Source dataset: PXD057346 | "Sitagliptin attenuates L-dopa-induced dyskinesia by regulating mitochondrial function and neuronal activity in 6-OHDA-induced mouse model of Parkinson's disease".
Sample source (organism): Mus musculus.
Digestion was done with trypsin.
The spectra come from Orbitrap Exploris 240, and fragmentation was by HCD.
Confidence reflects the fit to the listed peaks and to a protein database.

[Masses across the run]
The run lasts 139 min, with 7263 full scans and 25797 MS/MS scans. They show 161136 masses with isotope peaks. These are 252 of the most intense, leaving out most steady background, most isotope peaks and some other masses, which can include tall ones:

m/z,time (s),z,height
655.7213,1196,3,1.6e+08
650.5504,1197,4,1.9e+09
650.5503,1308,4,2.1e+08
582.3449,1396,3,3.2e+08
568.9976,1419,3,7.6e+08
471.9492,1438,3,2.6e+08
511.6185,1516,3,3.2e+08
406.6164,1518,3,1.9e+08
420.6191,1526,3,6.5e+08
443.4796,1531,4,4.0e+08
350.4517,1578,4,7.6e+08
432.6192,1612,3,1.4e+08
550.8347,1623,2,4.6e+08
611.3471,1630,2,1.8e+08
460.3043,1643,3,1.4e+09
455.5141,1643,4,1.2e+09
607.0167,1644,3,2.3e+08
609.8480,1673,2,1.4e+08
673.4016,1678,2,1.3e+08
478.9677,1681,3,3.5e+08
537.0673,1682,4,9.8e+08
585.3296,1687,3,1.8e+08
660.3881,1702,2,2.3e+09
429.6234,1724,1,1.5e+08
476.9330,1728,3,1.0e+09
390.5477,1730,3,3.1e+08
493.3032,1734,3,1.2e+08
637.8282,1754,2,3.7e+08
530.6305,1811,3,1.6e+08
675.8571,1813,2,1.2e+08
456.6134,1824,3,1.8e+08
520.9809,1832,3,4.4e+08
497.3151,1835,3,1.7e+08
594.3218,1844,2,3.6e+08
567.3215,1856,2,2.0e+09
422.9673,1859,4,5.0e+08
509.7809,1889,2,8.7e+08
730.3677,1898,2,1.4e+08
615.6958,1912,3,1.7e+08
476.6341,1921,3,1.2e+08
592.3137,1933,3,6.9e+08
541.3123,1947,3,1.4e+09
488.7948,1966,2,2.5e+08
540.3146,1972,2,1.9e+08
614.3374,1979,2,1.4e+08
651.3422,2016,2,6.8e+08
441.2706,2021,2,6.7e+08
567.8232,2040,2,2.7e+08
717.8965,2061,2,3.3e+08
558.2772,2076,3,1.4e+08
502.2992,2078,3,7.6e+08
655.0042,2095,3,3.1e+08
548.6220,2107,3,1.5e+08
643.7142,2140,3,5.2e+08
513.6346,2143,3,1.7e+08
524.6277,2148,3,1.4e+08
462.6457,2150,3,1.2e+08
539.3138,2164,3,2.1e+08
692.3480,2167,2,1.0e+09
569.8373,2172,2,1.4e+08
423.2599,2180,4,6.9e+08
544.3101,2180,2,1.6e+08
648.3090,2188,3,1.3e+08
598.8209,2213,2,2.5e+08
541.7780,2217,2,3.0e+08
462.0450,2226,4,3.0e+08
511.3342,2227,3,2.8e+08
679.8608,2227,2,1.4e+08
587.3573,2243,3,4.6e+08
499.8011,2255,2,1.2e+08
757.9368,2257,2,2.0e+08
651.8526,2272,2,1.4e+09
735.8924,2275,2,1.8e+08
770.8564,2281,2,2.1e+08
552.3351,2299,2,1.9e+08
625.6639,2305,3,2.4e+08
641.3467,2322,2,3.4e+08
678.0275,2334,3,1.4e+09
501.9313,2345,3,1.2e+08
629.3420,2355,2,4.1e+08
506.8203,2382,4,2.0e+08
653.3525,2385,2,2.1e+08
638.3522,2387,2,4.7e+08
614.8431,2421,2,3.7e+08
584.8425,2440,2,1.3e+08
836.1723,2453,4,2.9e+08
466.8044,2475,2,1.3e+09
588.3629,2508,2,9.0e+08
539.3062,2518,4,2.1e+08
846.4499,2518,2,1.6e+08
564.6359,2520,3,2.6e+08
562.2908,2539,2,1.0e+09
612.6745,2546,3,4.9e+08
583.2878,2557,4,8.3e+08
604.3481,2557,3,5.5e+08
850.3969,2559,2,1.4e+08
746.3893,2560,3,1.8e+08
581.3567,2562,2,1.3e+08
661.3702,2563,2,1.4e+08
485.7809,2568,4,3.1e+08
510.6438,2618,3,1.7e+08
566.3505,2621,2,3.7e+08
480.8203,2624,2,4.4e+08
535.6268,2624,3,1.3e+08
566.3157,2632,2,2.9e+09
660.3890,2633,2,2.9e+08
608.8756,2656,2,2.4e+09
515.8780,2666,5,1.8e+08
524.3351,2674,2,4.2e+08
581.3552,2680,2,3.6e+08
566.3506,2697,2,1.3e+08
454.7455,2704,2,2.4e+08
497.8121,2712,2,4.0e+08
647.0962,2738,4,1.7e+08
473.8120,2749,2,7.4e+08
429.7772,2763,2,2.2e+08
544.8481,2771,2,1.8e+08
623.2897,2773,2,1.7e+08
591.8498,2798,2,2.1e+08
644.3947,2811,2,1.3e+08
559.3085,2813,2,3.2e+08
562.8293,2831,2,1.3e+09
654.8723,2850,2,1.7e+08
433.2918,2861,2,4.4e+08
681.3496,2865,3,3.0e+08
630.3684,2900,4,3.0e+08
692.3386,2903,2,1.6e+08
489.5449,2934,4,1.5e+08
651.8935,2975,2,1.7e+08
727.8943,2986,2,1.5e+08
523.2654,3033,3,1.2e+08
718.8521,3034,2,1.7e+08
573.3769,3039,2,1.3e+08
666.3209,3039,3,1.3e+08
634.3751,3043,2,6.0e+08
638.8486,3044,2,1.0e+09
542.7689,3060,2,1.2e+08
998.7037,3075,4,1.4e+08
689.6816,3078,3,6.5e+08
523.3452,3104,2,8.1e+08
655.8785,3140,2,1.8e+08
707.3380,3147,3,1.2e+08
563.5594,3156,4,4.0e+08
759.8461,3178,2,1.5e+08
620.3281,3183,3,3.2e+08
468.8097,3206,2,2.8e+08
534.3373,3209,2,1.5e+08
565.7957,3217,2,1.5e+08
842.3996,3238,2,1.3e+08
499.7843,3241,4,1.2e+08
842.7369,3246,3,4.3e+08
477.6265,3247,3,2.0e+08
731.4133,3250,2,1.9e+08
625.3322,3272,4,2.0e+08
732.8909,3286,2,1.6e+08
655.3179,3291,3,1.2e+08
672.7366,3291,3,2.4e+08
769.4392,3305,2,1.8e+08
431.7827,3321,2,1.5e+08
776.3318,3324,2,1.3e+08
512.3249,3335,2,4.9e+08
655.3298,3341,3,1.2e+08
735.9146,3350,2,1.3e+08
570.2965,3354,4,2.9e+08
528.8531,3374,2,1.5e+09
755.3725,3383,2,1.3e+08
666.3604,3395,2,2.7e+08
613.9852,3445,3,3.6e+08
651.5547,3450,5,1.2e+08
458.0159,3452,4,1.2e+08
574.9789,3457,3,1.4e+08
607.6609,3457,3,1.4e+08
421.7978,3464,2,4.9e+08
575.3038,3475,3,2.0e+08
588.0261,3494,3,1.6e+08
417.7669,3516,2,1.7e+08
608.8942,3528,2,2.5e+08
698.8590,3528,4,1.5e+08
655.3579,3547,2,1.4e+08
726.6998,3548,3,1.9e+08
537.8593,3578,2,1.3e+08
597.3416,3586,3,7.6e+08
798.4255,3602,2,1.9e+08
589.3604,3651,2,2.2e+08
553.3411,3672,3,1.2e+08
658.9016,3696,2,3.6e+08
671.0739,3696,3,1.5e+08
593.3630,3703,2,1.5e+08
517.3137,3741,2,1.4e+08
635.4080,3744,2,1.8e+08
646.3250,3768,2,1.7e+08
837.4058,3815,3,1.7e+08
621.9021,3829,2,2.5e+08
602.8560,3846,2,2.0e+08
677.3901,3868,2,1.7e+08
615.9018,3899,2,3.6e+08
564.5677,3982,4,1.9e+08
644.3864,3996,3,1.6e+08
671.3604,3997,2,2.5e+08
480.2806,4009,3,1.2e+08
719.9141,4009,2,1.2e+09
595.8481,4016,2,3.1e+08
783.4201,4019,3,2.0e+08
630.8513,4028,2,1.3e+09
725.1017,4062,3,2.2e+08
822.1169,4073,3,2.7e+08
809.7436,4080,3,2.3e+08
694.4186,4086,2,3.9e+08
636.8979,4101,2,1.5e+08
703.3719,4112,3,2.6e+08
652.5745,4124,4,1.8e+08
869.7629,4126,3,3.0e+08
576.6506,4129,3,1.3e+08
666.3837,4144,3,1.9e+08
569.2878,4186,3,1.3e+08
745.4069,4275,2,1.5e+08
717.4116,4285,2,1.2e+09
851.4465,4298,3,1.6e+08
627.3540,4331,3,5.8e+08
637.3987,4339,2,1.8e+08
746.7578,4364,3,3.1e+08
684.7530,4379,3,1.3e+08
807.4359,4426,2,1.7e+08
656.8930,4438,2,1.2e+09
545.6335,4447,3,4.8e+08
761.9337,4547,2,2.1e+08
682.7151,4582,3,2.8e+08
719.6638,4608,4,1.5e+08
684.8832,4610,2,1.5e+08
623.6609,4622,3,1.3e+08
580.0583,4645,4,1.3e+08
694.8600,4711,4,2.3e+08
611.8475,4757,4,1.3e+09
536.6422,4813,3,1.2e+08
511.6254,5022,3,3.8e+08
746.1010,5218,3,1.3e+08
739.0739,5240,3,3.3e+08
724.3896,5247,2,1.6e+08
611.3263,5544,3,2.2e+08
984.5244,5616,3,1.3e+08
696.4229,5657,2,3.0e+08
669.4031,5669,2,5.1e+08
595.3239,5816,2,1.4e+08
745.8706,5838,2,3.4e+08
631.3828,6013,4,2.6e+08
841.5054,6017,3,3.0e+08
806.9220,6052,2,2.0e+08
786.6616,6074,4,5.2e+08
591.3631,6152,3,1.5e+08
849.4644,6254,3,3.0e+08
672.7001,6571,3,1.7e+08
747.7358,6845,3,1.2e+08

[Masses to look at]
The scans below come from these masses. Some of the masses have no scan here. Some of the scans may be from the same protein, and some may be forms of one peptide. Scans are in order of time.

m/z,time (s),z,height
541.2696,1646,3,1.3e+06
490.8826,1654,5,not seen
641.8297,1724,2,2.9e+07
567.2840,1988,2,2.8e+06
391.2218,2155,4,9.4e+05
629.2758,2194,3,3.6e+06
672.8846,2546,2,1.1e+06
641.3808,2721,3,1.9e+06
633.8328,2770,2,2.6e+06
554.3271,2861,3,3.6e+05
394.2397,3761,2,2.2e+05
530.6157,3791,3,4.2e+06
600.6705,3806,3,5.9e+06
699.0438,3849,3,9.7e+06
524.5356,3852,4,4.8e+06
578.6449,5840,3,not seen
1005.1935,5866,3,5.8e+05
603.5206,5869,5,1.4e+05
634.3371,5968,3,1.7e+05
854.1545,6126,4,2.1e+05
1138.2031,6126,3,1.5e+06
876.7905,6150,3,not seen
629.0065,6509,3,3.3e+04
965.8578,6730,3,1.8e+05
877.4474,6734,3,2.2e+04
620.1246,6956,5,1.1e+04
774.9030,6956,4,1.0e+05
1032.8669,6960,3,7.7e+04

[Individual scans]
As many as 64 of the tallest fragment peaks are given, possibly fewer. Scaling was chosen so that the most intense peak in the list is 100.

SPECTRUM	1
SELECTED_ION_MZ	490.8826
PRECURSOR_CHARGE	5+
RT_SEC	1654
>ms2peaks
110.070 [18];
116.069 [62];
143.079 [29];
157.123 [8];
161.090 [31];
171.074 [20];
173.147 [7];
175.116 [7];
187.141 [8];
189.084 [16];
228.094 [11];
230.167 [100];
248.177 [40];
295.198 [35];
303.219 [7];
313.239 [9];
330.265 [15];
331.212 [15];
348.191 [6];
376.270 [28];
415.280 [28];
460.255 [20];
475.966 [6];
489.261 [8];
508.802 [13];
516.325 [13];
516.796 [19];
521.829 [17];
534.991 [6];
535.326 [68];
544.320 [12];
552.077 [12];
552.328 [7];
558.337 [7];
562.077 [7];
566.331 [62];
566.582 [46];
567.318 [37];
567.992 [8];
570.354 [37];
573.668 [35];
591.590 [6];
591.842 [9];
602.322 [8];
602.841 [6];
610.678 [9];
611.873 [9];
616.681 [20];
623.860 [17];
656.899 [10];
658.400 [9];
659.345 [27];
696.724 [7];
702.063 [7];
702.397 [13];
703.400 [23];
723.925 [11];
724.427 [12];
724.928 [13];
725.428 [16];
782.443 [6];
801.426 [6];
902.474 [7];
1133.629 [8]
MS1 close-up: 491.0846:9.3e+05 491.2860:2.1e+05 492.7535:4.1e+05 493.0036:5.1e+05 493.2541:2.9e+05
Possible peptides: unidentified

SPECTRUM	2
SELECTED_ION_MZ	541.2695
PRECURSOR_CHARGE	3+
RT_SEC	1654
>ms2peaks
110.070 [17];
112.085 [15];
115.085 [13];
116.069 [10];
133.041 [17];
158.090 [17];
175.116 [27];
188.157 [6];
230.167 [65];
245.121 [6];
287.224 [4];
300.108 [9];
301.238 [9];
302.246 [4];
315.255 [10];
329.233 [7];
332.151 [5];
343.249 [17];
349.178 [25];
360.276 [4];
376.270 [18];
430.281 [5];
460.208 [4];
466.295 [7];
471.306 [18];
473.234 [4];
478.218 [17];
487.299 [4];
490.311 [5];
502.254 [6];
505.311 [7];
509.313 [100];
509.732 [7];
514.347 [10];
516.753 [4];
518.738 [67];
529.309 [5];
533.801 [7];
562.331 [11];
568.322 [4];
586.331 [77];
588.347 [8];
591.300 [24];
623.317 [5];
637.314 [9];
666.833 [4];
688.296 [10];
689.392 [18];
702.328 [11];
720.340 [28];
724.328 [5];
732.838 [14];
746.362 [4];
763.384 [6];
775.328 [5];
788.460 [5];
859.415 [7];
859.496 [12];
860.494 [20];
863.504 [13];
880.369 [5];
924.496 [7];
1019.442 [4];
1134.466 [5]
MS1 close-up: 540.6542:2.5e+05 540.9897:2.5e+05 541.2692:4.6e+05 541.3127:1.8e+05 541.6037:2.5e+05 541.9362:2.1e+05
Possible peptides:
  [TMT6plex]-LQDC[Carbamidomethyl]RELESSR (high, 99%)
Source protein: Coiled-coil domain-containing protein 22 (Ccdc22, Q9JIG7)
Marked peaks: 586.331 b3 | 518.738 y8(2+) | 230.167 tag ion | 720.340 y6 | 175.116 y1 | 349.178 y3 | 591.300 y5 | 471.306 b2 | 478.218 y4 | 343.249 b1 | 158.090 y1-NH3 | 133.041 imm. C(cam) | 112.085 imm. R-NH3 | 702.328 y6-H2O | 315.255 a1 | 637.314 b8(2+) | 509.732 y8-H2O(2+) | 859.415 y7-NH3 | 245.121 y2-NH3 | 332.151 y3-NH3 | 1134.466 y9-NH3 | 746.362 b4 | 460.208 y4-H2O | 1019.442 y8-NH3 | 568.322 b3-H2O

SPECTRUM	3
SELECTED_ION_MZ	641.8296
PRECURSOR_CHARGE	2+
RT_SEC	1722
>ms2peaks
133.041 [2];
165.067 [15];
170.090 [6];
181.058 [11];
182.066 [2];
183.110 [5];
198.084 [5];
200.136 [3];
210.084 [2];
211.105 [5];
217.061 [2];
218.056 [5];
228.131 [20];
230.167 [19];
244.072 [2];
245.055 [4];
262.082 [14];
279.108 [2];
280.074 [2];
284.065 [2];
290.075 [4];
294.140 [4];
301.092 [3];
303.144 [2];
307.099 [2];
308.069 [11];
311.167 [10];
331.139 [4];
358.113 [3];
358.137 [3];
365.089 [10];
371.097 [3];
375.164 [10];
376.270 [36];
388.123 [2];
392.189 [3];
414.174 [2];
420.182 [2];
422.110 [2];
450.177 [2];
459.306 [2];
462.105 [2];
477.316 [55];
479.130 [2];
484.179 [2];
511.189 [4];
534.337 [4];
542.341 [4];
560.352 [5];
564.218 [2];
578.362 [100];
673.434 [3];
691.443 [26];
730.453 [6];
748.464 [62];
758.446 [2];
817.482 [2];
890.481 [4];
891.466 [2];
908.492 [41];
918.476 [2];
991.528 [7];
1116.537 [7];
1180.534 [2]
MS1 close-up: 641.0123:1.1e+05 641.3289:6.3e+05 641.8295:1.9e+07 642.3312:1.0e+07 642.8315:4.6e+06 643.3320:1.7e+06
Possible peptides:
  INM[Oxidation]C[Carbamidomethyl]GLTTK[TMT6plex] (high, 99%)
Source protein: Aspartate aminotransferase, cytoplasmic (Got1, P05201)
Marked peaks: 578.362 y3 | 748.464 y5 | 477.316 y2 | 908.492 y6 | 376.270 y1 | 691.443 y4 | 228.131 b2 | 230.167 tag ion | 262.082 int NM[Oxidation] | 308.069 int M[Oxidation]C[Carbamidomethyl] | 365.089 int M[Oxidation]C[Carbamidomethyl]G | 311.167 b3-CH4SO | 375.164 b3 | 991.528 y7-CH4SO | 730.453 y5-H2O | 218.056 int C[Carbamidomethyl]G | 560.352 y3-H2O | 211.105 b2-NH3 | 331.139 int C[Carbamidomethyl]GL | 890.481 y6-H2O | 673.434 y4-H2O | 358.137 b3-NH3 | 200.136 a2 | 459.306 y2-H2O | 479.130 int NM[Oxidation]C[Carbamidomethyl]G | 891.466 y6-NH3 | 133.041 imm. C(cam) | 422.110 int NM[Oxidation]C[Carbamidomethyl] | 280.074 int M[Oxidation]C[Carbamidomethyl]-CO

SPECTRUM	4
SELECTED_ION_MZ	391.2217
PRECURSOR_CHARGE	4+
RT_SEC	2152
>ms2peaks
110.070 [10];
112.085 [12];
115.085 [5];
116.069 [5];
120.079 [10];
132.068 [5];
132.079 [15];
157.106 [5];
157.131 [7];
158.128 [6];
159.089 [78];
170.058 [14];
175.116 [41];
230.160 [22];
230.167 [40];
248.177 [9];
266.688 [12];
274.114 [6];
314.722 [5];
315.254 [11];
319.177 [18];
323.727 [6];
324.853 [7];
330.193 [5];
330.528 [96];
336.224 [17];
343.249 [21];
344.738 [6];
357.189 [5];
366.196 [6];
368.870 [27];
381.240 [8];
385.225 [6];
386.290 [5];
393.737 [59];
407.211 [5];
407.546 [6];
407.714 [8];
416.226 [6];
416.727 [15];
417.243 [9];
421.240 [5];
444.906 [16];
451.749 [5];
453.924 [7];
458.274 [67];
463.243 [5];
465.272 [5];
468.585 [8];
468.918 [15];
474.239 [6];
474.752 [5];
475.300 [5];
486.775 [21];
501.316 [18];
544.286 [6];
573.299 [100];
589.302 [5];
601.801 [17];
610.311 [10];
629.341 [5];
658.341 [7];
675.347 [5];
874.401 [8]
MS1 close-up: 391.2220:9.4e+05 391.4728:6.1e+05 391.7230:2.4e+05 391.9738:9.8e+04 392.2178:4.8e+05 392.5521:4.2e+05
Possible peptides:
  [TMT6plex]-LDDWDRK[TMT6plex]R (high, 98%)
Source protein: YLP motif-containing protein 1 (Ylpm1, D3YWX2)
Marked peaks: 573.299 b3 | 330.528 y5(3+) | 159.089 imm. W | 458.274 b2 | 393.737 y4-NH3(2+) | 175.116 y1 | 230.167 tag ion | 368.870 y6(3+) | 230.160 y3(3+) | 486.775 y5-NH3(2+) | 343.249 b1 | 336.224 y3-NH3(2+) | 601.801 y7-NH3(2+) | 266.688 y2(2+) | 112.085 imm. R-NH3 | 315.254 a1 | 610.311 y7(2+) | 874.401 b5 | 544.286 y6-NH3(2+) | 407.546 y7(3+) isotope | 344.738 y3(2+) | 407.211 y7(3+) | 157.106 y1-H2O

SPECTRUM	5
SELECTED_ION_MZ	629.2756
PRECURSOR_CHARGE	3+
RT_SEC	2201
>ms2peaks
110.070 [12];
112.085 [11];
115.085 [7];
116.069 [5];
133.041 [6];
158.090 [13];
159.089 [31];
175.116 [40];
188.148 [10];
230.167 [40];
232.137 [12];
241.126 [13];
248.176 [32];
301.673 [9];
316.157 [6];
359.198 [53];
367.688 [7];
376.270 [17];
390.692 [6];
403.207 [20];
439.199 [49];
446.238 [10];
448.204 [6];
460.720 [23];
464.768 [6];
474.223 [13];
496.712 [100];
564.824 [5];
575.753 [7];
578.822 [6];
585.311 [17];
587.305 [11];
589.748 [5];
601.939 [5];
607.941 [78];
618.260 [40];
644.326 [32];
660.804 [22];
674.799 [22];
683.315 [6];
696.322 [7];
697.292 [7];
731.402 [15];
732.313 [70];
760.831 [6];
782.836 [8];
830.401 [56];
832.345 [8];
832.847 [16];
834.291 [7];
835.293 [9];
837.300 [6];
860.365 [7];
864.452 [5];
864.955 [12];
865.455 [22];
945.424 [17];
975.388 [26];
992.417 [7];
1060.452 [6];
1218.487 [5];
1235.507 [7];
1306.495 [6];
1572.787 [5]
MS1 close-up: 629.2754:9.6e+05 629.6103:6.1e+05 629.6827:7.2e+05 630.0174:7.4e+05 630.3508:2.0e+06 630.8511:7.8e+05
Possible peptides:
  [TMT6plex]-SERC[Carbamidomethyl]DDWGLDTM[Oxidation]R (high, 99%)
Source protein: Interleukin-1 receptor accessory protein (Il1rap, Q61730)
Marked peaks: 496.712 b6(2+) | 607.941 prec-CH4SO(3+) | 732.313 b10(2+) | 830.401 y7-CH4SO | 359.198 y3-CH4SO | 439.199 b5(2+) | 175.116 y1 | 618.260 b8(2+) | 230.167 tag ion | 644.326 y6-CH4SO | 159.089 imm. W | 975.388 b6-NH3 | 674.799 b9(2+) | 585.311 b3-NH3 | 945.424 y8-CH4SO | 474.223 y4-CH4SO | 158.090 y1-NH3 | 587.305 y5-CH4SO | 112.085 imm. R-NH3 | 446.238 b2 | 301.673 b3(2+) | 782.836 b11(2+) | 1235.507 b8 | 860.365 b5-NH3 | 992.417 b6 | 1060.452 y9-CH4SO | 133.041 imm. C(cam) | 589.748 b7(2+) | 1218.487 b8-NH3

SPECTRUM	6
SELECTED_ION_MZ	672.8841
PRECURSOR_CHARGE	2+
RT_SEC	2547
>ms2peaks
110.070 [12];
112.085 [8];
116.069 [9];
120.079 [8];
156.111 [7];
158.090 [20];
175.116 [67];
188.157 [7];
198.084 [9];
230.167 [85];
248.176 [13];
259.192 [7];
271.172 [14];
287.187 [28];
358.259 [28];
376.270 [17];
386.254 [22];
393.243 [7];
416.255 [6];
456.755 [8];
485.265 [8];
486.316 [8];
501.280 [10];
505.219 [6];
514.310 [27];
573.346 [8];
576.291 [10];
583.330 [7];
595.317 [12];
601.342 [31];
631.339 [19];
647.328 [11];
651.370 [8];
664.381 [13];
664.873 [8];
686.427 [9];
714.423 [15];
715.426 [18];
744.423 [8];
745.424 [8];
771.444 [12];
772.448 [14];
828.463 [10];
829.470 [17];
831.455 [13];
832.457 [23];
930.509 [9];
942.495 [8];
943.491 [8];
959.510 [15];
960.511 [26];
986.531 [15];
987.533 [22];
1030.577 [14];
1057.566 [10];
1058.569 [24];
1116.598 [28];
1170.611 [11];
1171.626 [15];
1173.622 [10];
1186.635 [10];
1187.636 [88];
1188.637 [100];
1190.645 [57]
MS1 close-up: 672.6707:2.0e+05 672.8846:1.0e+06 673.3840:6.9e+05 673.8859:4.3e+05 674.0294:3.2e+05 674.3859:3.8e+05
Possible peptides:
  [TMT6plex]-GVQSLGGTGALR (high, 99%)
Source protein: Aspartate aminotransferase, cytoplasmic (Got1, P05201)
Marked peaks: 230.167 tag ion | 175.116 y1 | 601.342 b4 | 287.187 b1 | 358.259 a2 | 514.310 b3 | 1058.569 y11 | 386.254 b2 | 158.090 y1-NH3 | 631.339 y7 | 959.510 y10 | 986.531 b9 | 714.423 b5 | 271.172 y2-NH3 | 831.455 y9 | 771.444 b6 | 1057.566 b10 | 828.463 b7 | 686.427 a5 | 486.316 a3 | 744.423 y8 | 112.085 imm. R-NH3 | 573.346 a4 | 259.192 a1 | 583.330 b4-H2O | 416.255 y4

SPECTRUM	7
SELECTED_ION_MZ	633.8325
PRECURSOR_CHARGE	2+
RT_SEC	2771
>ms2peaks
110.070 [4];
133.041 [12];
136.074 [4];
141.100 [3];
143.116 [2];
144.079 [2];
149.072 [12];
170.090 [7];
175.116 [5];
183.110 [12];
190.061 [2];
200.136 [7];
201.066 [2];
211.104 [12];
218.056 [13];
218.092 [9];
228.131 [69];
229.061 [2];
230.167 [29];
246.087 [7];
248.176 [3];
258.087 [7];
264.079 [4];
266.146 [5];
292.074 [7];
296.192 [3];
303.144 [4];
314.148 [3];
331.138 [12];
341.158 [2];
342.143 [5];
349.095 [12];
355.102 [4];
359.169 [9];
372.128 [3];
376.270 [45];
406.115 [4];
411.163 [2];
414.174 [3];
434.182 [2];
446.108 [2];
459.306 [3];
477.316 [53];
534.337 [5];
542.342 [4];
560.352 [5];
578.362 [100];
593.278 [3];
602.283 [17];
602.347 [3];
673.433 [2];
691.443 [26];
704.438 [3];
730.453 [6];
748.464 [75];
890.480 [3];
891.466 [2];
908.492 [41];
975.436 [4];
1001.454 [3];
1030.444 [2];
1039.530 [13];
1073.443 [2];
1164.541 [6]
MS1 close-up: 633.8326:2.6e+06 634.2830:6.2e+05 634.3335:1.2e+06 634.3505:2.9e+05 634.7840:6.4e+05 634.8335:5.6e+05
Relative to scan 3, this peptide measures about 15.99 Da lighter. Shared peaks include that scan's b2, y1, y2, y3, y4, y5 and y6. Shifted by that mass: that scan's b3 to 359.169.
Possible peptides:
  INMC[Carbamidomethyl]GLTTK[TMT6plex] (high, 99%)
Source protein: Aspartate aminotransferase, cytoplasmic (Got1, P05201)
Marked peaks: 578.362 y3 | 748.464 y5 | 228.131 b2 | 477.316 y2 | 376.270 y1 | 908.492 y6 | 230.167 tag ion | 691.443 y4 | 1039.530 y7 | 218.056 int C[Carbamidomethyl]G | 133.041 imm. C(cam) | 331.138 int C[Carbamidomethyl]GL | 211.104 b2-NH3 | 349.095 int MC[Carbamidomethyl]G | 218.092 int NM-CO | 359.169 b3 | 200.136 a2 | 292.074 int MC[Carbamidomethyl] | 246.087 int NM | 730.453 y5-H2O | 560.352 y3-H2O | 342.143 b3-NH3 | 406.115 int NMC[Carbamidomethyl] | 264.079 int MC[Carbamidomethyl]-CO | 459.306 y2-H2O | 890.480 y6-H2O | 891.466 y6-NH3 | 341.158 b3-H2O | 190.061 int C[Carbamidomethyl]G-CO | 673.433 y4-H2O

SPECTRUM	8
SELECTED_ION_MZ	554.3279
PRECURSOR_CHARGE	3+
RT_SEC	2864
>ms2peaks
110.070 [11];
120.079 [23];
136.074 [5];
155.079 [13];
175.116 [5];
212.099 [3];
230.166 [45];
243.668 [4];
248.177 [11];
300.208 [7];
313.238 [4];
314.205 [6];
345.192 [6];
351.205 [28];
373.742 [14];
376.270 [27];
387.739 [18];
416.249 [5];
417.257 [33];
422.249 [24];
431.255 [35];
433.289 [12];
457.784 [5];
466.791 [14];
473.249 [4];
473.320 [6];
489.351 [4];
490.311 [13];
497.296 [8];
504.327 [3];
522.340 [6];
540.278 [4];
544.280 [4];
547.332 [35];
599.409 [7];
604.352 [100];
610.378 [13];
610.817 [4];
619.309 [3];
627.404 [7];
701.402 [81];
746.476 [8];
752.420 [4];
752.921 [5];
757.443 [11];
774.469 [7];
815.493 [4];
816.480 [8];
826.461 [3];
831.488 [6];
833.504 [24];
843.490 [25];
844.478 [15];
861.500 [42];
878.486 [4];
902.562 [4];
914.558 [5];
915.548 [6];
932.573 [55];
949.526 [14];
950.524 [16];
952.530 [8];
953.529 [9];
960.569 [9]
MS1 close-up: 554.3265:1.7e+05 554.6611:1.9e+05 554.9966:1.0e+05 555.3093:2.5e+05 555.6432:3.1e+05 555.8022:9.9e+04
Possible peptides:
  [TMT6plex]-RGALFSVPGGGGK[TMT6plex] (high, 99%)
Source protein: Ubiquitin carboxyl-terminal hydrolase 13 (Usp13, Q5BKP2)
Marked peaks: 604.352 y5 | 701.402 y6 | 932.573 a7 | 230.166 tag ion | 861.500 b6 | 431.255 b6(2+) | 547.332 y4 | 351.205 y6(2+) | 376.270 y1 | 843.490 b6-H2O | 833.504 a6 | 422.249 b6-H2O(2+) | 120.079 imm. F | 387.739 b5(2+) | 844.478 b6-NH3 | 155.079 int PG | 610.378 b4-NH3 | 490.311 y3 | 433.289 y2 | 757.443 b5-NH3 | 960.569 b7 | 746.476 a5 | 497.296 b3-NH3 | 774.469 b5 | 599.409 a4 | 627.404 b4 | 314.205 b4(2+) | 212.099 int PGG

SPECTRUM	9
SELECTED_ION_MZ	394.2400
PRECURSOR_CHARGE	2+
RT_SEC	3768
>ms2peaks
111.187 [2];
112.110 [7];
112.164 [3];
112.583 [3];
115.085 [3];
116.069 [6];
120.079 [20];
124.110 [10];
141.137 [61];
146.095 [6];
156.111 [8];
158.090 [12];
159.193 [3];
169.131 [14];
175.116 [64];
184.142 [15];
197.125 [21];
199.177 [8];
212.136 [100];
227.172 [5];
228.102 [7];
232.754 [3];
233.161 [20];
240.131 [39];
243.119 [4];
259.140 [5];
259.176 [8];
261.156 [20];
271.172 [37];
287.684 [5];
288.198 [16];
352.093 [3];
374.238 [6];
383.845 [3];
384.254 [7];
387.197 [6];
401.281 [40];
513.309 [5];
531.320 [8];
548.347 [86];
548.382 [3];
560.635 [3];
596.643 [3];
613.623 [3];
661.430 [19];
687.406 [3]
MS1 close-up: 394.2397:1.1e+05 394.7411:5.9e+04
Possible peptides: unassigned

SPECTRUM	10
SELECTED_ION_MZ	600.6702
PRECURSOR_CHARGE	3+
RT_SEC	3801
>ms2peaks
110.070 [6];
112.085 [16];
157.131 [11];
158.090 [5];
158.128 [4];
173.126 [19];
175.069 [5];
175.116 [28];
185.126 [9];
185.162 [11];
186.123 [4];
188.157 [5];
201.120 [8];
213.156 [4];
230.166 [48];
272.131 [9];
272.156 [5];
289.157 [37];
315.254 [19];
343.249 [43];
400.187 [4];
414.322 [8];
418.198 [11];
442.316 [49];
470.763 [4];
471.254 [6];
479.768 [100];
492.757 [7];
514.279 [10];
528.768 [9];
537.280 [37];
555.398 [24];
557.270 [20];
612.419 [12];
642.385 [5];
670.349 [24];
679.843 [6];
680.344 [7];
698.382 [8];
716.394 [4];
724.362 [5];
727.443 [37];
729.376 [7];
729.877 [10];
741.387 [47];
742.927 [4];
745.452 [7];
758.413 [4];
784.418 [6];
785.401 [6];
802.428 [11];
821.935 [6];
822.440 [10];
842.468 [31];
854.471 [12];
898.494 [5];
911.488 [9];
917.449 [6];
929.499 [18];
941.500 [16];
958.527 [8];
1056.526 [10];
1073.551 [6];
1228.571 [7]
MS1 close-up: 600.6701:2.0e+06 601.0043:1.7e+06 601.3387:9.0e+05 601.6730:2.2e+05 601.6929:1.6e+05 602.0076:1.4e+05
Possible peptides:
  [TMT6plex]-LVLGDN[Deamidated]SLAIRENR (high, 99%)
Source protein: Aspartate aminotransferase, cytoplasmic (Got1, P05201)
Marked peaks: 479.768 y8(2+) | 442.316 b2 | 230.166 tag ion | 741.387 y6-NH3 | 343.249 b1 | 289.157 y2 | 727.443 b5 | 537.280 y9(2+) | 842.468 b6 | 175.116 y1 | 555.398 b3 | 670.349 y5-NH3 | 557.270 y4-NH3 | 315.254 a1 | 173.126 int SL-CO | 929.499 b7 | 112.085 imm. R-NH3 | 941.500 y8-NH3 | 854.471 y7-NH3 | 612.419 b4 | 157.131 int LA-CO | 185.162 int VL-CO | 418.198 y3 | 729.877 y13(2+) isotope | 1056.526 y9-NH3 | 272.131 y2-NH3 | 911.488 b7-H2O | 185.126 int LA | 528.768 y9-NH3(2+) | 201.120 int SL | 414.322 a2 | 958.527 y8 | 1228.571 y11-NH3 | 680.344 y12(2+) isotope | 729.376 y13(2+) | 471.254 y8-NH3(2+) | 679.843 y12(2+) | 1073.551 y9 | 272.156 int SLA | 158.090 y1-NH3 | 470.763 y8-H2O(2+) | 213.156 int VL | 400.187 y3-H2O | 758.413 y6

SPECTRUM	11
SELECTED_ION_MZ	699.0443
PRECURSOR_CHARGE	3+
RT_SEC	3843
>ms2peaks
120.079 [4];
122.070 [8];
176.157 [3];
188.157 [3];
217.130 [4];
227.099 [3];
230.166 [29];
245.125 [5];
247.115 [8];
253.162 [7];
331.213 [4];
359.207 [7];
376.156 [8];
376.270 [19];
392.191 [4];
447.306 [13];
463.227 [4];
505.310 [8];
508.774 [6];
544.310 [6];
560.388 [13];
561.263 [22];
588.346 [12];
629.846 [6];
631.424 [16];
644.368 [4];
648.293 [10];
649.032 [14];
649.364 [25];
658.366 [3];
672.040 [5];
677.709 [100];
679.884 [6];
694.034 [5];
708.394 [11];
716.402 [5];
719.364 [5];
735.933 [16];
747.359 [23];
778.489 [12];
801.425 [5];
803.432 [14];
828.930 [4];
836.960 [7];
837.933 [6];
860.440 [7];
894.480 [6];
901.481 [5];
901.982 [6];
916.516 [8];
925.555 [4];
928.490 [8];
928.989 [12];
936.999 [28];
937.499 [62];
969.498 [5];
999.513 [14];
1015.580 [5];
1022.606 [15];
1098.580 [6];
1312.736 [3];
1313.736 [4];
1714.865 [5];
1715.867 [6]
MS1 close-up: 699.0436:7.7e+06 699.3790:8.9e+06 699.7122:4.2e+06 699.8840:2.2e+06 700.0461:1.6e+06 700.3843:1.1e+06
Possible peptides:
  [TMT6plex]-ESDSVLRVLSQM[Oxidation]EK[TMT6plex] (high, 99%)
Source protein: Aspartate aminotransferase, cytoplasmic (Got1, P05201)
Marked peaks: 677.709 prec-CH4SO(3+) | 230.166 tag ion | 649.364 b10-H2O(2+) | 747.359 b5 | 561.263 b3 | 376.270 y1 | 999.513 b7-NH3 | 803.432 y5-CH4SO | 588.346 y3-CH4SO | 648.293 b4 | 505.310 y2 | 916.516 y6-CH4SO | 860.440 b6 | 359.207 b1 | 253.162 y2(2+) | 1098.580 b8-NH3 | 508.774 b7(2+) | 1015.580 y7-CH4SO | 716.402 y4-CH4SO | 719.364 a5 | 331.213 a1 | 658.366 b10(2+)

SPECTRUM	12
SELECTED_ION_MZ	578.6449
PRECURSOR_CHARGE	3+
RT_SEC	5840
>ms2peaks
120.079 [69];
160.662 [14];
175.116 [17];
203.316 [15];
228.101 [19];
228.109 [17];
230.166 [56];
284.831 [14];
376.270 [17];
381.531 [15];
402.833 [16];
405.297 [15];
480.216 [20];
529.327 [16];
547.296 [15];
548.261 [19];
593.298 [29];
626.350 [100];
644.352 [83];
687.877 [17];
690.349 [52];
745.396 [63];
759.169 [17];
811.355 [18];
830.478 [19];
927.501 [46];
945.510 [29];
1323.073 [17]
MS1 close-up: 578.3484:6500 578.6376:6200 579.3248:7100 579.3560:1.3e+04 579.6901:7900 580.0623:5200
Possible peptides:
  [TMT6plex]-WLDTLSVPLSM[Oxidation]AR (high, 99%)
Source protein: Gamma-2-syntrophin (Sntg2, Q925E0)
Marked peaks: 626.350 y6-CH4SO | 644.352 b3 | 745.396 b4 | 230.166 tag ion | 690.349 y6 | 927.501 b6-H2O | 945.510 b6 | 593.298 y5 | 480.216 y4 | 175.116 y1 | 529.327 b2

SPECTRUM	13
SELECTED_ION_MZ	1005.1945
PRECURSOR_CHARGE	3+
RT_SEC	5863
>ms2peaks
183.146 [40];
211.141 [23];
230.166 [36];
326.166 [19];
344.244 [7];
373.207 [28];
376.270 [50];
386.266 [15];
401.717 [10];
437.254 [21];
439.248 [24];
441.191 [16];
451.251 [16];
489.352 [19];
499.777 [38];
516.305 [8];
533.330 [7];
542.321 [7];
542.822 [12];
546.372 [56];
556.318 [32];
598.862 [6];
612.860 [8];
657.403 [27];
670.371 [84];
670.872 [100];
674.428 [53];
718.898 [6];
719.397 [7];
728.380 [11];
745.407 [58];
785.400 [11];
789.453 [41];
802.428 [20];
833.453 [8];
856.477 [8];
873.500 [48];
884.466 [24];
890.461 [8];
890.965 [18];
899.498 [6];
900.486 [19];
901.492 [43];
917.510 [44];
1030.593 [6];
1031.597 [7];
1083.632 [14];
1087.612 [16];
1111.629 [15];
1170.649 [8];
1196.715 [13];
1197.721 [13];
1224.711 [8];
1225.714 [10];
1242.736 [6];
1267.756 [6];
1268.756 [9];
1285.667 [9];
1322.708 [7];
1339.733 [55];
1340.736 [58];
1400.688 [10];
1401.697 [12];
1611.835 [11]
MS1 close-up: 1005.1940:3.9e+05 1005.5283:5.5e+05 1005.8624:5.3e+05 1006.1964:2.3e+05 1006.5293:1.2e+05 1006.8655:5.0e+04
Possible peptides:
  [TMT6plex]-RFPDGVPLLDPIDDM[Oxidation]GIQDQGLK[TMT6plex] (high, 99%)
Source protein: Exosome RNA helicase MTR4 (Mtrex, Q9CZU3)
Marked peaks: 670.872 b10(2+) isotope | 670.371 b10(2+) | 1340.736 b10 isotope | 745.407 b4 | 546.372 y3 | 1339.733 b10 | 674.428 y4 | 376.270 y1 | 873.500 a6 | 917.510 y6 | 901.492 b6 | 789.453 y5 | 183.146 int PL-CO | 499.777 b7(2+) | 230.166 tag ion | 556.318 b8(2+) | 373.207 b4(2+) | 657.403 y4-NH3 | 439.248 int PLLD | 884.466 b6-NH3 | 211.141 int PL | 802.428 b5 | 900.486 y6-NH3 | 489.352 y2 | 326.166 int LDP | 1087.612 y8 | 451.251 b6(2+) | 441.191 int DPID | 386.266 b1 | 1111.629 b8 | 1083.632 a8 | 1197.721 a9 isotope | 1196.715 a9 | 728.380 b4-NH3 | 785.400 b5-NH3 | 401.717 b5(2+) | 1225.714 b9 isotope | 1285.667 y10-CH4SO | 1224.711 b9 | 516.305 b2-NH3 | 890.461 b14(2+) | 612.860 b9(2+) | 1170.649 y9-CH4SO | 1031.597 y7 isotope | 533.330 b2 | 719.397 b11(2+) isotope | 1322.708 b10-NH3 | 1030.593 y7 | 899.498 y6-H2O | 718.898 b11(2+)

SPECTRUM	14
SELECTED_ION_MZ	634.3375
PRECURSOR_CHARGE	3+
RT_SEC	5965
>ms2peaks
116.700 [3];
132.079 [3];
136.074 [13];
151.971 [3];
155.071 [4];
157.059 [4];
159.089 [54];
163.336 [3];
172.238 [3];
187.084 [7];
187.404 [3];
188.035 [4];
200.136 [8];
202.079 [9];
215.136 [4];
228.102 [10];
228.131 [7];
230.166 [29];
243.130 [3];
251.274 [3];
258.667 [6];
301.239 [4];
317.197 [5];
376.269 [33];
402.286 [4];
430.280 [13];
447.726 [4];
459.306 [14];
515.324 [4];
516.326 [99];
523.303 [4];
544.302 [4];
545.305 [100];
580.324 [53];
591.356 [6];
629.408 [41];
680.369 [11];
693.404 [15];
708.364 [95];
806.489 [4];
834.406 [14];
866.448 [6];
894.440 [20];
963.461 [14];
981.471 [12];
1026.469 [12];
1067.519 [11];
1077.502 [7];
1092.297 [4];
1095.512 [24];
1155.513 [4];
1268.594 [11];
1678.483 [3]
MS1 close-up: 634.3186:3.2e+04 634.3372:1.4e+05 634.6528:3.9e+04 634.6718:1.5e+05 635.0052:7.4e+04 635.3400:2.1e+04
Possible peptides:
  [TMT6plex]-SLN[Deamidated]YWSNLLGM[Oxidation]K[TMT6plex] (high, 99%)
Source protein: Glyoxalase domain-containing protein 4 (Glod4, Q9CPV4)
Marked peaks: 545.305 b3 | 516.326 y3-CH4SO | 708.364 b4 | 159.089 imm. W | 580.324 y3 | 629.408 y4-CH4SO | 376.269 y1 | 230.166 tag ion | 1095.512 b7 | 894.440 b5 | 693.404 y4 | 459.306 y2-CH4SO | 963.461 b6-H2O | 430.280 b2 | 136.074 imm. Y | 981.471 b6 | 680.369 a4 | 1067.519 a7 | 202.079 int SN | 200.136 int NL-CO | 1077.502 b7-H2O | 228.131 int NL | 866.448 a5 | 317.197 b1 | 402.286 a2 | 806.489 y5 | 523.303 y2

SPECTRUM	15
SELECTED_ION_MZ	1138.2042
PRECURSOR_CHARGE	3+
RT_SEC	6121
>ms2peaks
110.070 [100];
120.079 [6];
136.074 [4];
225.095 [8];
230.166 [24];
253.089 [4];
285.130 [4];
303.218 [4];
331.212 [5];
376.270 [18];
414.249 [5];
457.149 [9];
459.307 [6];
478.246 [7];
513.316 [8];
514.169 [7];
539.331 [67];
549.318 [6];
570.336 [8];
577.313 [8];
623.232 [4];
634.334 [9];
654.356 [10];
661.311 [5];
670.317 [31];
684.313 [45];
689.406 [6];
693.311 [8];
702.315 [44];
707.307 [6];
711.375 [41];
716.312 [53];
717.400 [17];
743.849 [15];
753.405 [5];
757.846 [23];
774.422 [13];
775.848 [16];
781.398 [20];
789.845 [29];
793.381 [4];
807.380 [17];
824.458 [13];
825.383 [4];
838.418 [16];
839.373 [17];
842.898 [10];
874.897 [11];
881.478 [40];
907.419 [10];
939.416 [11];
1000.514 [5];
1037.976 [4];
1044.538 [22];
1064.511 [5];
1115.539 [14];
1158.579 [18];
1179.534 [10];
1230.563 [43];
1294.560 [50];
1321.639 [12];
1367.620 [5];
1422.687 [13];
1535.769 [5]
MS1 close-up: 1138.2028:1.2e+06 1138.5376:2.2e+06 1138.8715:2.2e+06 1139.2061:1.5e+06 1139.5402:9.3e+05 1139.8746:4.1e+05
Possible peptides:
  [TMT6plex]-TM[Oxidation]VGFGPEDDHFVAELTYNYGIGDYK[TMT6plex] (high, 99%)
Source protein: Glyoxalase domain-containing protein 4 (Glod4, Q9CPV4)
Marked peaks: 110.070 imm. H | 539.331 y2 | 716.312 b11(2+) | 1294.560 b10 | 1230.563 y19-H2O(2+) | 711.375 y4 | 881.478 y6 | 789.845 b12(2+) | 230.166 tag ion | 1044.538 y7 | 781.398 b5 | 1158.579 y8 | 376.270 y1 | 717.400 b5-CH4SO | 839.373 b13(2+) | 838.418 b6 | 1115.539 b9-CH4SO | 774.422 b6-CH4SO | 1422.687 y10 | 824.458 y5 | 1321.639 y9 | 874.897 b14(2+) | 939.416 b15(2+) | 654.356 y3 | 1179.534 b9 | 634.334 b4 | 457.149 int PEDD | 577.313 b3 | 570.336 b4-CH4SO | 513.316 b3-CH4SO | 225.095 int DH-CO | 478.246 b2 | 549.318 a3 | 707.307 b11-H2O(2+) | 120.079 imm. F | 1064.511 b8 | 1367.620 b11-CH4SO | 331.212 b1 | 414.249 b2-CH4SO | 753.405 a5 | 1000.514 b8-CH4SO | 1535.769 y11 | 285.130 int HF | 136.074 imm. Y | 303.218 a1 | 253.089 int DH

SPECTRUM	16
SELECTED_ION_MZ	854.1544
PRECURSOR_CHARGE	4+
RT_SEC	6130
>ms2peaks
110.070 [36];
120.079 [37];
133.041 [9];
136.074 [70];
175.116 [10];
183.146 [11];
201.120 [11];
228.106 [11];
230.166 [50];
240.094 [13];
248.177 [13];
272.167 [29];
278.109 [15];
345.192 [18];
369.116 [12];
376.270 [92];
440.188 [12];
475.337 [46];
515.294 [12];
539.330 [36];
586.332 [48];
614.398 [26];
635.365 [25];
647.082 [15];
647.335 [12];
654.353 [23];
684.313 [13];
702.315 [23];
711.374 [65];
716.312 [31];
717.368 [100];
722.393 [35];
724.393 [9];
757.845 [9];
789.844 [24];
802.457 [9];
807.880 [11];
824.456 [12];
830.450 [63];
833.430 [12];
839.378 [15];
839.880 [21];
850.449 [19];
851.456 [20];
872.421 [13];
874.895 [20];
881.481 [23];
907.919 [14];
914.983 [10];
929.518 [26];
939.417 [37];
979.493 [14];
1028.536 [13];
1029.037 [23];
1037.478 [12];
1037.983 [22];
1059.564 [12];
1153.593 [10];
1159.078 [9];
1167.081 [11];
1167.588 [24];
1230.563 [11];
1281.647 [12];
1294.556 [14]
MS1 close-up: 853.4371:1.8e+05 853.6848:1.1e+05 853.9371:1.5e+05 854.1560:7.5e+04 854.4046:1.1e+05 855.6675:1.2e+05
Possible peptides:
  [TMT6plex]-TM[Oxidation]VGFGPEDDHFVAELTYNYGIGDYK[TMT6plex] at M+1 (fairly high, 85%)
Source protein: Glyoxalase domain-containing protein 4 (Glod4, Q9CPV4)
Marked peaks: 376.270 y1 | 136.074 imm. Y | 711.374 y4 | 230.166 tag ion | 939.417 b15(2+) | 120.079 imm. F | 110.070 imm. H | 539.330 y2 | 716.312 b11(2+) | 789.844 b12(2+) | 654.353 y3 | 881.481 y6 | 1037.983 b17-H2O(2+) isotope | 839.880 b13(2+) isotope | 874.895 b14(2+) | 839.378 b13(2+) | 1294.556 b10 | 824.456 y5 | 1037.478 b17-H2O(2+) | 1230.563 y19-H2O(2+)

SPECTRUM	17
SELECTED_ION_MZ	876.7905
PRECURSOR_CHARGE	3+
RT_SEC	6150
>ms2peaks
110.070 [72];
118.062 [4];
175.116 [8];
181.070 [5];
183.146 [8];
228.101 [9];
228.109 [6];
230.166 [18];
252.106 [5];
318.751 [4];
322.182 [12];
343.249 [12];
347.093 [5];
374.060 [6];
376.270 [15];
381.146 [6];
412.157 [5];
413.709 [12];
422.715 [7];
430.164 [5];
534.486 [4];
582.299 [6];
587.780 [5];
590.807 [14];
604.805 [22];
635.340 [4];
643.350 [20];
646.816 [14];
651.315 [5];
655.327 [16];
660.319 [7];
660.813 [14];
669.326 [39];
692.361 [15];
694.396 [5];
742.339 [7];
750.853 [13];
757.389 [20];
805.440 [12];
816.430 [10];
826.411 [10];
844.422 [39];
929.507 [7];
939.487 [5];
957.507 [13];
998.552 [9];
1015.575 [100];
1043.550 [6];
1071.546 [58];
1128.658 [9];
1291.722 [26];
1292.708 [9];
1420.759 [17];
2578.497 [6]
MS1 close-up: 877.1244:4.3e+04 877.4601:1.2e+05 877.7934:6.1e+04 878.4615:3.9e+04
Possible peptides:
  [TMT6plex]-IANDNSLNHEYLPILGLAEFR (high, 99%)
Source protein: Aspartate aminotransferase, cytoplasmic (Got1, P05201)
Marked peaks: 1015.575 y9 | 110.070 imm. H | 1071.546 b8 | 844.422 b6 | 669.326 b10(2+) | 1291.722 y11 | 604.805 b9(2+) | 757.389 b5 | 643.350 b4 | 230.166 tag ion | 1420.759 y12 | 692.361 y6 | 660.813 b10-NH3(2+) | 750.853 b11(2+) | 957.507 b7 | 322.182 y2 | 343.249 b1 | 805.440 y7 | 816.430 a6 | 826.411 b6-H2O | 1128.658 y10 | 998.552 y9-NH3 | 175.116 y1 | 929.507 a7 | 660.319 b10-H2O(2+) | 742.339 b11-NH3(2+) | 381.146 int NHE | 1043.550 a8 | 412.157 int HEY-H2O | 939.487 b7-H2O | 252.106 int NH | 430.164 int HEY | 635.340 y5

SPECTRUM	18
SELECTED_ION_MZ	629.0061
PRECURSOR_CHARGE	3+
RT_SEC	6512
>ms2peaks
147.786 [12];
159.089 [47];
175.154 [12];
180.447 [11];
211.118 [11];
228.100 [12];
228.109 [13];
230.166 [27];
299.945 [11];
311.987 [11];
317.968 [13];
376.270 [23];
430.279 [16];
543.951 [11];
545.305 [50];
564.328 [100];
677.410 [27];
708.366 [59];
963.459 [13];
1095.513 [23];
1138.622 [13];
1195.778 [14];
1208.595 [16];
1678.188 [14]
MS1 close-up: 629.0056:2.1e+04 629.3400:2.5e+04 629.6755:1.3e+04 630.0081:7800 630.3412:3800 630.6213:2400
Compared with scan 14, the neutral mass is about 15.99 Da lighter. The peaks in common include scan 14's b2, b3, b4, b7 and y1. Shifted by that mass: that scan's y3 to 564.328, y4 to 677.410.
Possible peptides:
  [TMT6plex]-SLN[Deamidated]YWSNLLGMK[TMT6plex] (high, 99%)
Source protein: Glyoxalase domain-containing protein 4 (Glod4, Q9CPV4)
Marked peaks: 564.328 y3 | 708.366 b4 | 545.305 b3 | 159.089 imm. W | 677.410 y4 | 230.166 tag ion | 1095.513 b7 | 376.270 y1 | 430.279 b2 | 1208.595 b8 | 963.459 b6-H2O

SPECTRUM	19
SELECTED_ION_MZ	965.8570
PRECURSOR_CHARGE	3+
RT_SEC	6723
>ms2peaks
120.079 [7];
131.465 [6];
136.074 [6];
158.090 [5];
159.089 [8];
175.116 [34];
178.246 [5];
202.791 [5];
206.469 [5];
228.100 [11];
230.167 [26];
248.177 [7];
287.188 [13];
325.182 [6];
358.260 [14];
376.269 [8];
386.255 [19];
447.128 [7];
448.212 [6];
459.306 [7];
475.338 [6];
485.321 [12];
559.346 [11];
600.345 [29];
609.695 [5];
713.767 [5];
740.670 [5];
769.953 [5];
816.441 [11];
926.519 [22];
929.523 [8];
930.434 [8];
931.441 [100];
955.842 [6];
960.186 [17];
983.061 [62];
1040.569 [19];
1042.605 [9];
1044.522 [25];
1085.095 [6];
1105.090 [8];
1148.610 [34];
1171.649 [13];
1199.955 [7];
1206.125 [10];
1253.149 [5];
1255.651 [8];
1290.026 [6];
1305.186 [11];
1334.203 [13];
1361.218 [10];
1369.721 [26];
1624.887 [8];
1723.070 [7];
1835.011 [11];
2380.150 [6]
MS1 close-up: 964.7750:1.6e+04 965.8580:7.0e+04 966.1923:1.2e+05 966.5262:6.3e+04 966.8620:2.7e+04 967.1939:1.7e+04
Possible peptides:
  [TMT6plex]-GVVDSEDIPLNLSRELLQESALIR (high, 99%)
Source protein: Heat shock protein 75 kDa, mitochondrial (Trap1, Q9CQN1)
Marked peaks: 931.441 b7 | 983.061 y17(2+) | 175.116 y1 | 1148.610 y20(2+) | 600.345 b4 | 230.167 tag ion | 1044.522 b8 | 926.519 y16(2+) | 386.255 b2 | 1040.569 b17(2+) | 960.186 prec-NH3(3+) | 358.260 a2 | 287.188 b1 | 1171.649 y10 | 485.321 b3 | 1835.011 y16-NH3 | 1305.186 y23(2+) | 559.346 y5 | 816.441 y7 | 1361.218 b23(2+) | 1206.125 y21(2+) | 1042.605 y9 | 929.523 y8 | 1624.887 y14-NH3 | 1255.651 y22(2+) | 1105.090 y19(2+) | 447.128 int DSED | 325.182 int PLN | 158.090 y1-NH3

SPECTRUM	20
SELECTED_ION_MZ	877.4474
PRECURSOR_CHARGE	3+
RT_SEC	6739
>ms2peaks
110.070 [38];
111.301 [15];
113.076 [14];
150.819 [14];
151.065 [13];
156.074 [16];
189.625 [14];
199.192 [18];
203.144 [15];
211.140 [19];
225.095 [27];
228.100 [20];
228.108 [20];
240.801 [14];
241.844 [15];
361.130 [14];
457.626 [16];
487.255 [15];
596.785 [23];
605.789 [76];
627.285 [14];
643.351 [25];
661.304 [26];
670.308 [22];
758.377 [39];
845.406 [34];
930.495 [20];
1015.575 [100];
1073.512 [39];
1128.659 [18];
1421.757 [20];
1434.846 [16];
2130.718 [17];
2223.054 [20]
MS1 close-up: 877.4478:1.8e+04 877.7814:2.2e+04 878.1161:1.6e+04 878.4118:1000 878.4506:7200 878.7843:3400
Relative to scan 17, the neutral mass is about 1.97 Da heavier. Recurring here: that scan's b4, y9 and y10. Shifted by that mass, divided by the ion's charge: scan 17's b8 to 1073.512, b9(2+) to 605.789, b10(2+) to 670.308.
Possible peptides:
  [TMT6plex]-IANDN[Deamidated]SLN[Deamidated]HEYLPILGLAEFR (fairly high, 90%)
Source protein: Aspartate aminotransferase, cytoplasmic (Got1, P05201)
Marked peaks: 1015.575 y9 | 605.789 b9(2+) | 1073.512 b8 | 758.377 b5 | 110.070 imm. H | 845.406 b6 | 661.304 b10-H2O(2+) | 643.351 b4 | 596.785 b9-H2O(2+) | 670.308 b10(2+) | 211.140 int LP | 1128.659 y10

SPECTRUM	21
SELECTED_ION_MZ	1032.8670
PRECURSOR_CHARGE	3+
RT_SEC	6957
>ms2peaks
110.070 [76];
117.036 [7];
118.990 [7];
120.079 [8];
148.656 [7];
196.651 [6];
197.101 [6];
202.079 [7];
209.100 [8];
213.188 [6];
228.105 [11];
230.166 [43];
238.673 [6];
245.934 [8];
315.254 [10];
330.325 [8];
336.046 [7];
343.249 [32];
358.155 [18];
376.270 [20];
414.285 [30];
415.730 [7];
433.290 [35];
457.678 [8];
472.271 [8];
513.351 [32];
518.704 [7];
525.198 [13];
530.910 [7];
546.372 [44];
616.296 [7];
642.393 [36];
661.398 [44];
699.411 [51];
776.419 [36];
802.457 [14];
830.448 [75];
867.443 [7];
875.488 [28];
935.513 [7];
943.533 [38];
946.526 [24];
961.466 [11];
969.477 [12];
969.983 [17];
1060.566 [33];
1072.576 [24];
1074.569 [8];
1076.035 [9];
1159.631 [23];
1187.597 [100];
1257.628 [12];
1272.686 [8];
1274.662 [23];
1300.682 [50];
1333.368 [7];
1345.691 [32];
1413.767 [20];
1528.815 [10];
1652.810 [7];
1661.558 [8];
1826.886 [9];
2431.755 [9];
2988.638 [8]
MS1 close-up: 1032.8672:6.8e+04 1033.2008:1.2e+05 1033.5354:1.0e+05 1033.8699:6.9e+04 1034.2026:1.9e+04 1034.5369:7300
Possible peptides:
  [TMT6plex]-LAVEGMLEDLINSHADVNAVDDLGK[TMT6plex] (high, 99%)
Source protein: Neurogenic locus notch homolog protein 1 (Notch1, Q01705)
Marked peaks: 1187.597 b9 | 110.070 imm. H | 830.448 b6 | 699.411 b5 | 1300.682 b10 | 546.372 y3 | 661.398 y4 | 230.166 tag ion | 943.533 b7 | 642.393 b4 | 776.419 y5 | 433.290 y2 | 1060.566 y8 | 1345.691 y11 | 513.351 b3 | 343.249 b1 | 414.285 b2 | 875.488 y6 | 946.526 y7 | 1072.576 b8 | 1274.662 y10 | 1159.631 y9 | 376.270 y1 | 1413.767 b11 | 358.155 int LED | 969.983 b16(2+) isotope | 802.457 a6 | 1257.628 y10-NH3 | 969.477 b16(2+) | 315.254 a1 | 1076.035 b18(2+) | 1272.686 a10 | 209.100 int HA | 202.079 int NS | 867.443 b14-H2O(2+)

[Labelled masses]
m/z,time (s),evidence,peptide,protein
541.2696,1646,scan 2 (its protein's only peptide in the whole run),[TMT6plex]-LQDC[Carbamidomethyl]RELESSR,Ccdc22 (rests on one peptide)
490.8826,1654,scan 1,unassigned,-
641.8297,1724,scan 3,INM[Oxidation]C[Carbamidomethyl]GLTTK[TMT6plex],Got1
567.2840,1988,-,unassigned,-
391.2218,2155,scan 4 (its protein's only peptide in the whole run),[TMT6plex]-LDDWDRK[TMT6plex]R,Ylpm1 (rests on one peptide)
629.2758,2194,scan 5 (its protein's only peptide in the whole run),[TMT6plex]-SERC[Carbamidomethyl]DDWGLDTM[Oxidation]R,Il1rap (rests on one peptide)
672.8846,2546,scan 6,[TMT6plex]-GVQSLGGTGALR,Got1
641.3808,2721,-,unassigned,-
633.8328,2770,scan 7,INMC[Carbamidomethyl]GLTTK[TMT6plex],Got1
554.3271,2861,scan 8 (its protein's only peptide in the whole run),[TMT6plex]-RGALFSVPGGGGK[TMT6plex],Usp13 (rests on one peptide)
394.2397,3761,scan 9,unassigned,-
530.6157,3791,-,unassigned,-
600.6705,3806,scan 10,[TMT6plex]-LVLGDN[Deamidated]SLAIRENR,Got1
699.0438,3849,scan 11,[TMT6plex]-ESDSVLRVLSQM[Oxidation]EK[TMT6plex],Got1
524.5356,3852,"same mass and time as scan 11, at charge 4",[TMT6plex]-ESDSVLRVLSQM[Oxidation]EK[TMT6plex],Got1
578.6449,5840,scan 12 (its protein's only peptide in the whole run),[TMT6plex]-WLDTLSVPLSM[Oxidation]AR,Sntg2 (rests on one peptide)
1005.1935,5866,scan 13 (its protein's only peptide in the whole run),[TMT6plex]-RFPDGVPLLDPIDDM[Oxidation]GIQDQGLK[TMT6plex],Mtrex (rests on one peptide)
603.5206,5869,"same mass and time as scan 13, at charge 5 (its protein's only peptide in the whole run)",[TMT6plex]-RFPDGVPLLDPIDDM[Oxidation]GIQDQGLK[TMT6plex],Mtrex (rests on one peptide)
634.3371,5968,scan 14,[TMT6plex]-SLN[Deamidated]YWSNLLGM[Oxidation]K[TMT6plex],Glod4
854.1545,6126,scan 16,[TMT6plex]-TM[Oxidation]VGFGPEDDHFVAELTYNYGIGDYK[TMT6plex] at M+1,Glod4
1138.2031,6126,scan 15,[TMT6plex]-TM[Oxidation]VGFGPEDDHFVAELTYNYGIGDYK[TMT6plex],Glod4
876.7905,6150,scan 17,[TMT6plex]-IANDNSLNHEYLPILGLAEFR,Got1
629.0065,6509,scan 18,[TMT6plex]-SLN[Deamidated]YWSNLLGMK[TMT6plex],Glod4
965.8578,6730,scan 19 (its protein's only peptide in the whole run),[TMT6plex]-GVVDSEDIPLNLSRELLQESALIR,Trap1 (rests on one peptide)
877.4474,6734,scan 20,[TMT6plex]-IANDN[Deamidated]SLN[Deamidated]HEYLPILGLAEFR,Got1
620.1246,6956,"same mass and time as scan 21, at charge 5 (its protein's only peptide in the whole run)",[TMT6plex]-LAVEGMLEDLINSHADVNAVDDLGK[TMT6plex],Notch1 (rests on one peptide)
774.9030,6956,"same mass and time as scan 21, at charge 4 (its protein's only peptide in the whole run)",[TMT6plex]-LAVEGMLEDLINSHADVNAVDDLGK[TMT6plex],Notch1 (rests on one peptide)
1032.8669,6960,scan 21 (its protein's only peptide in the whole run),[TMT6plex]-LAVEGMLEDLINSHADVNAVDDLGK[TMT6plex],Notch1 (rests on one peptide)

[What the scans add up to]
- Scans 3, 6, 7, 10, 11, 17 and 20: 5 peptides of Aspartate aminotransferase, cytoplasmic (Got1, P05201). These scans cover residues 61-81, 87-100, 103-114, 277-290 and 388-396 of its 413 residues.
- Scans 14, 15, 16 and 18: 2 peptides of Glyoxalase domain-containing protein 4 (Glod4, Q9CPV4). These scans cover residues 56-81 and 151-162 of its 298 residues.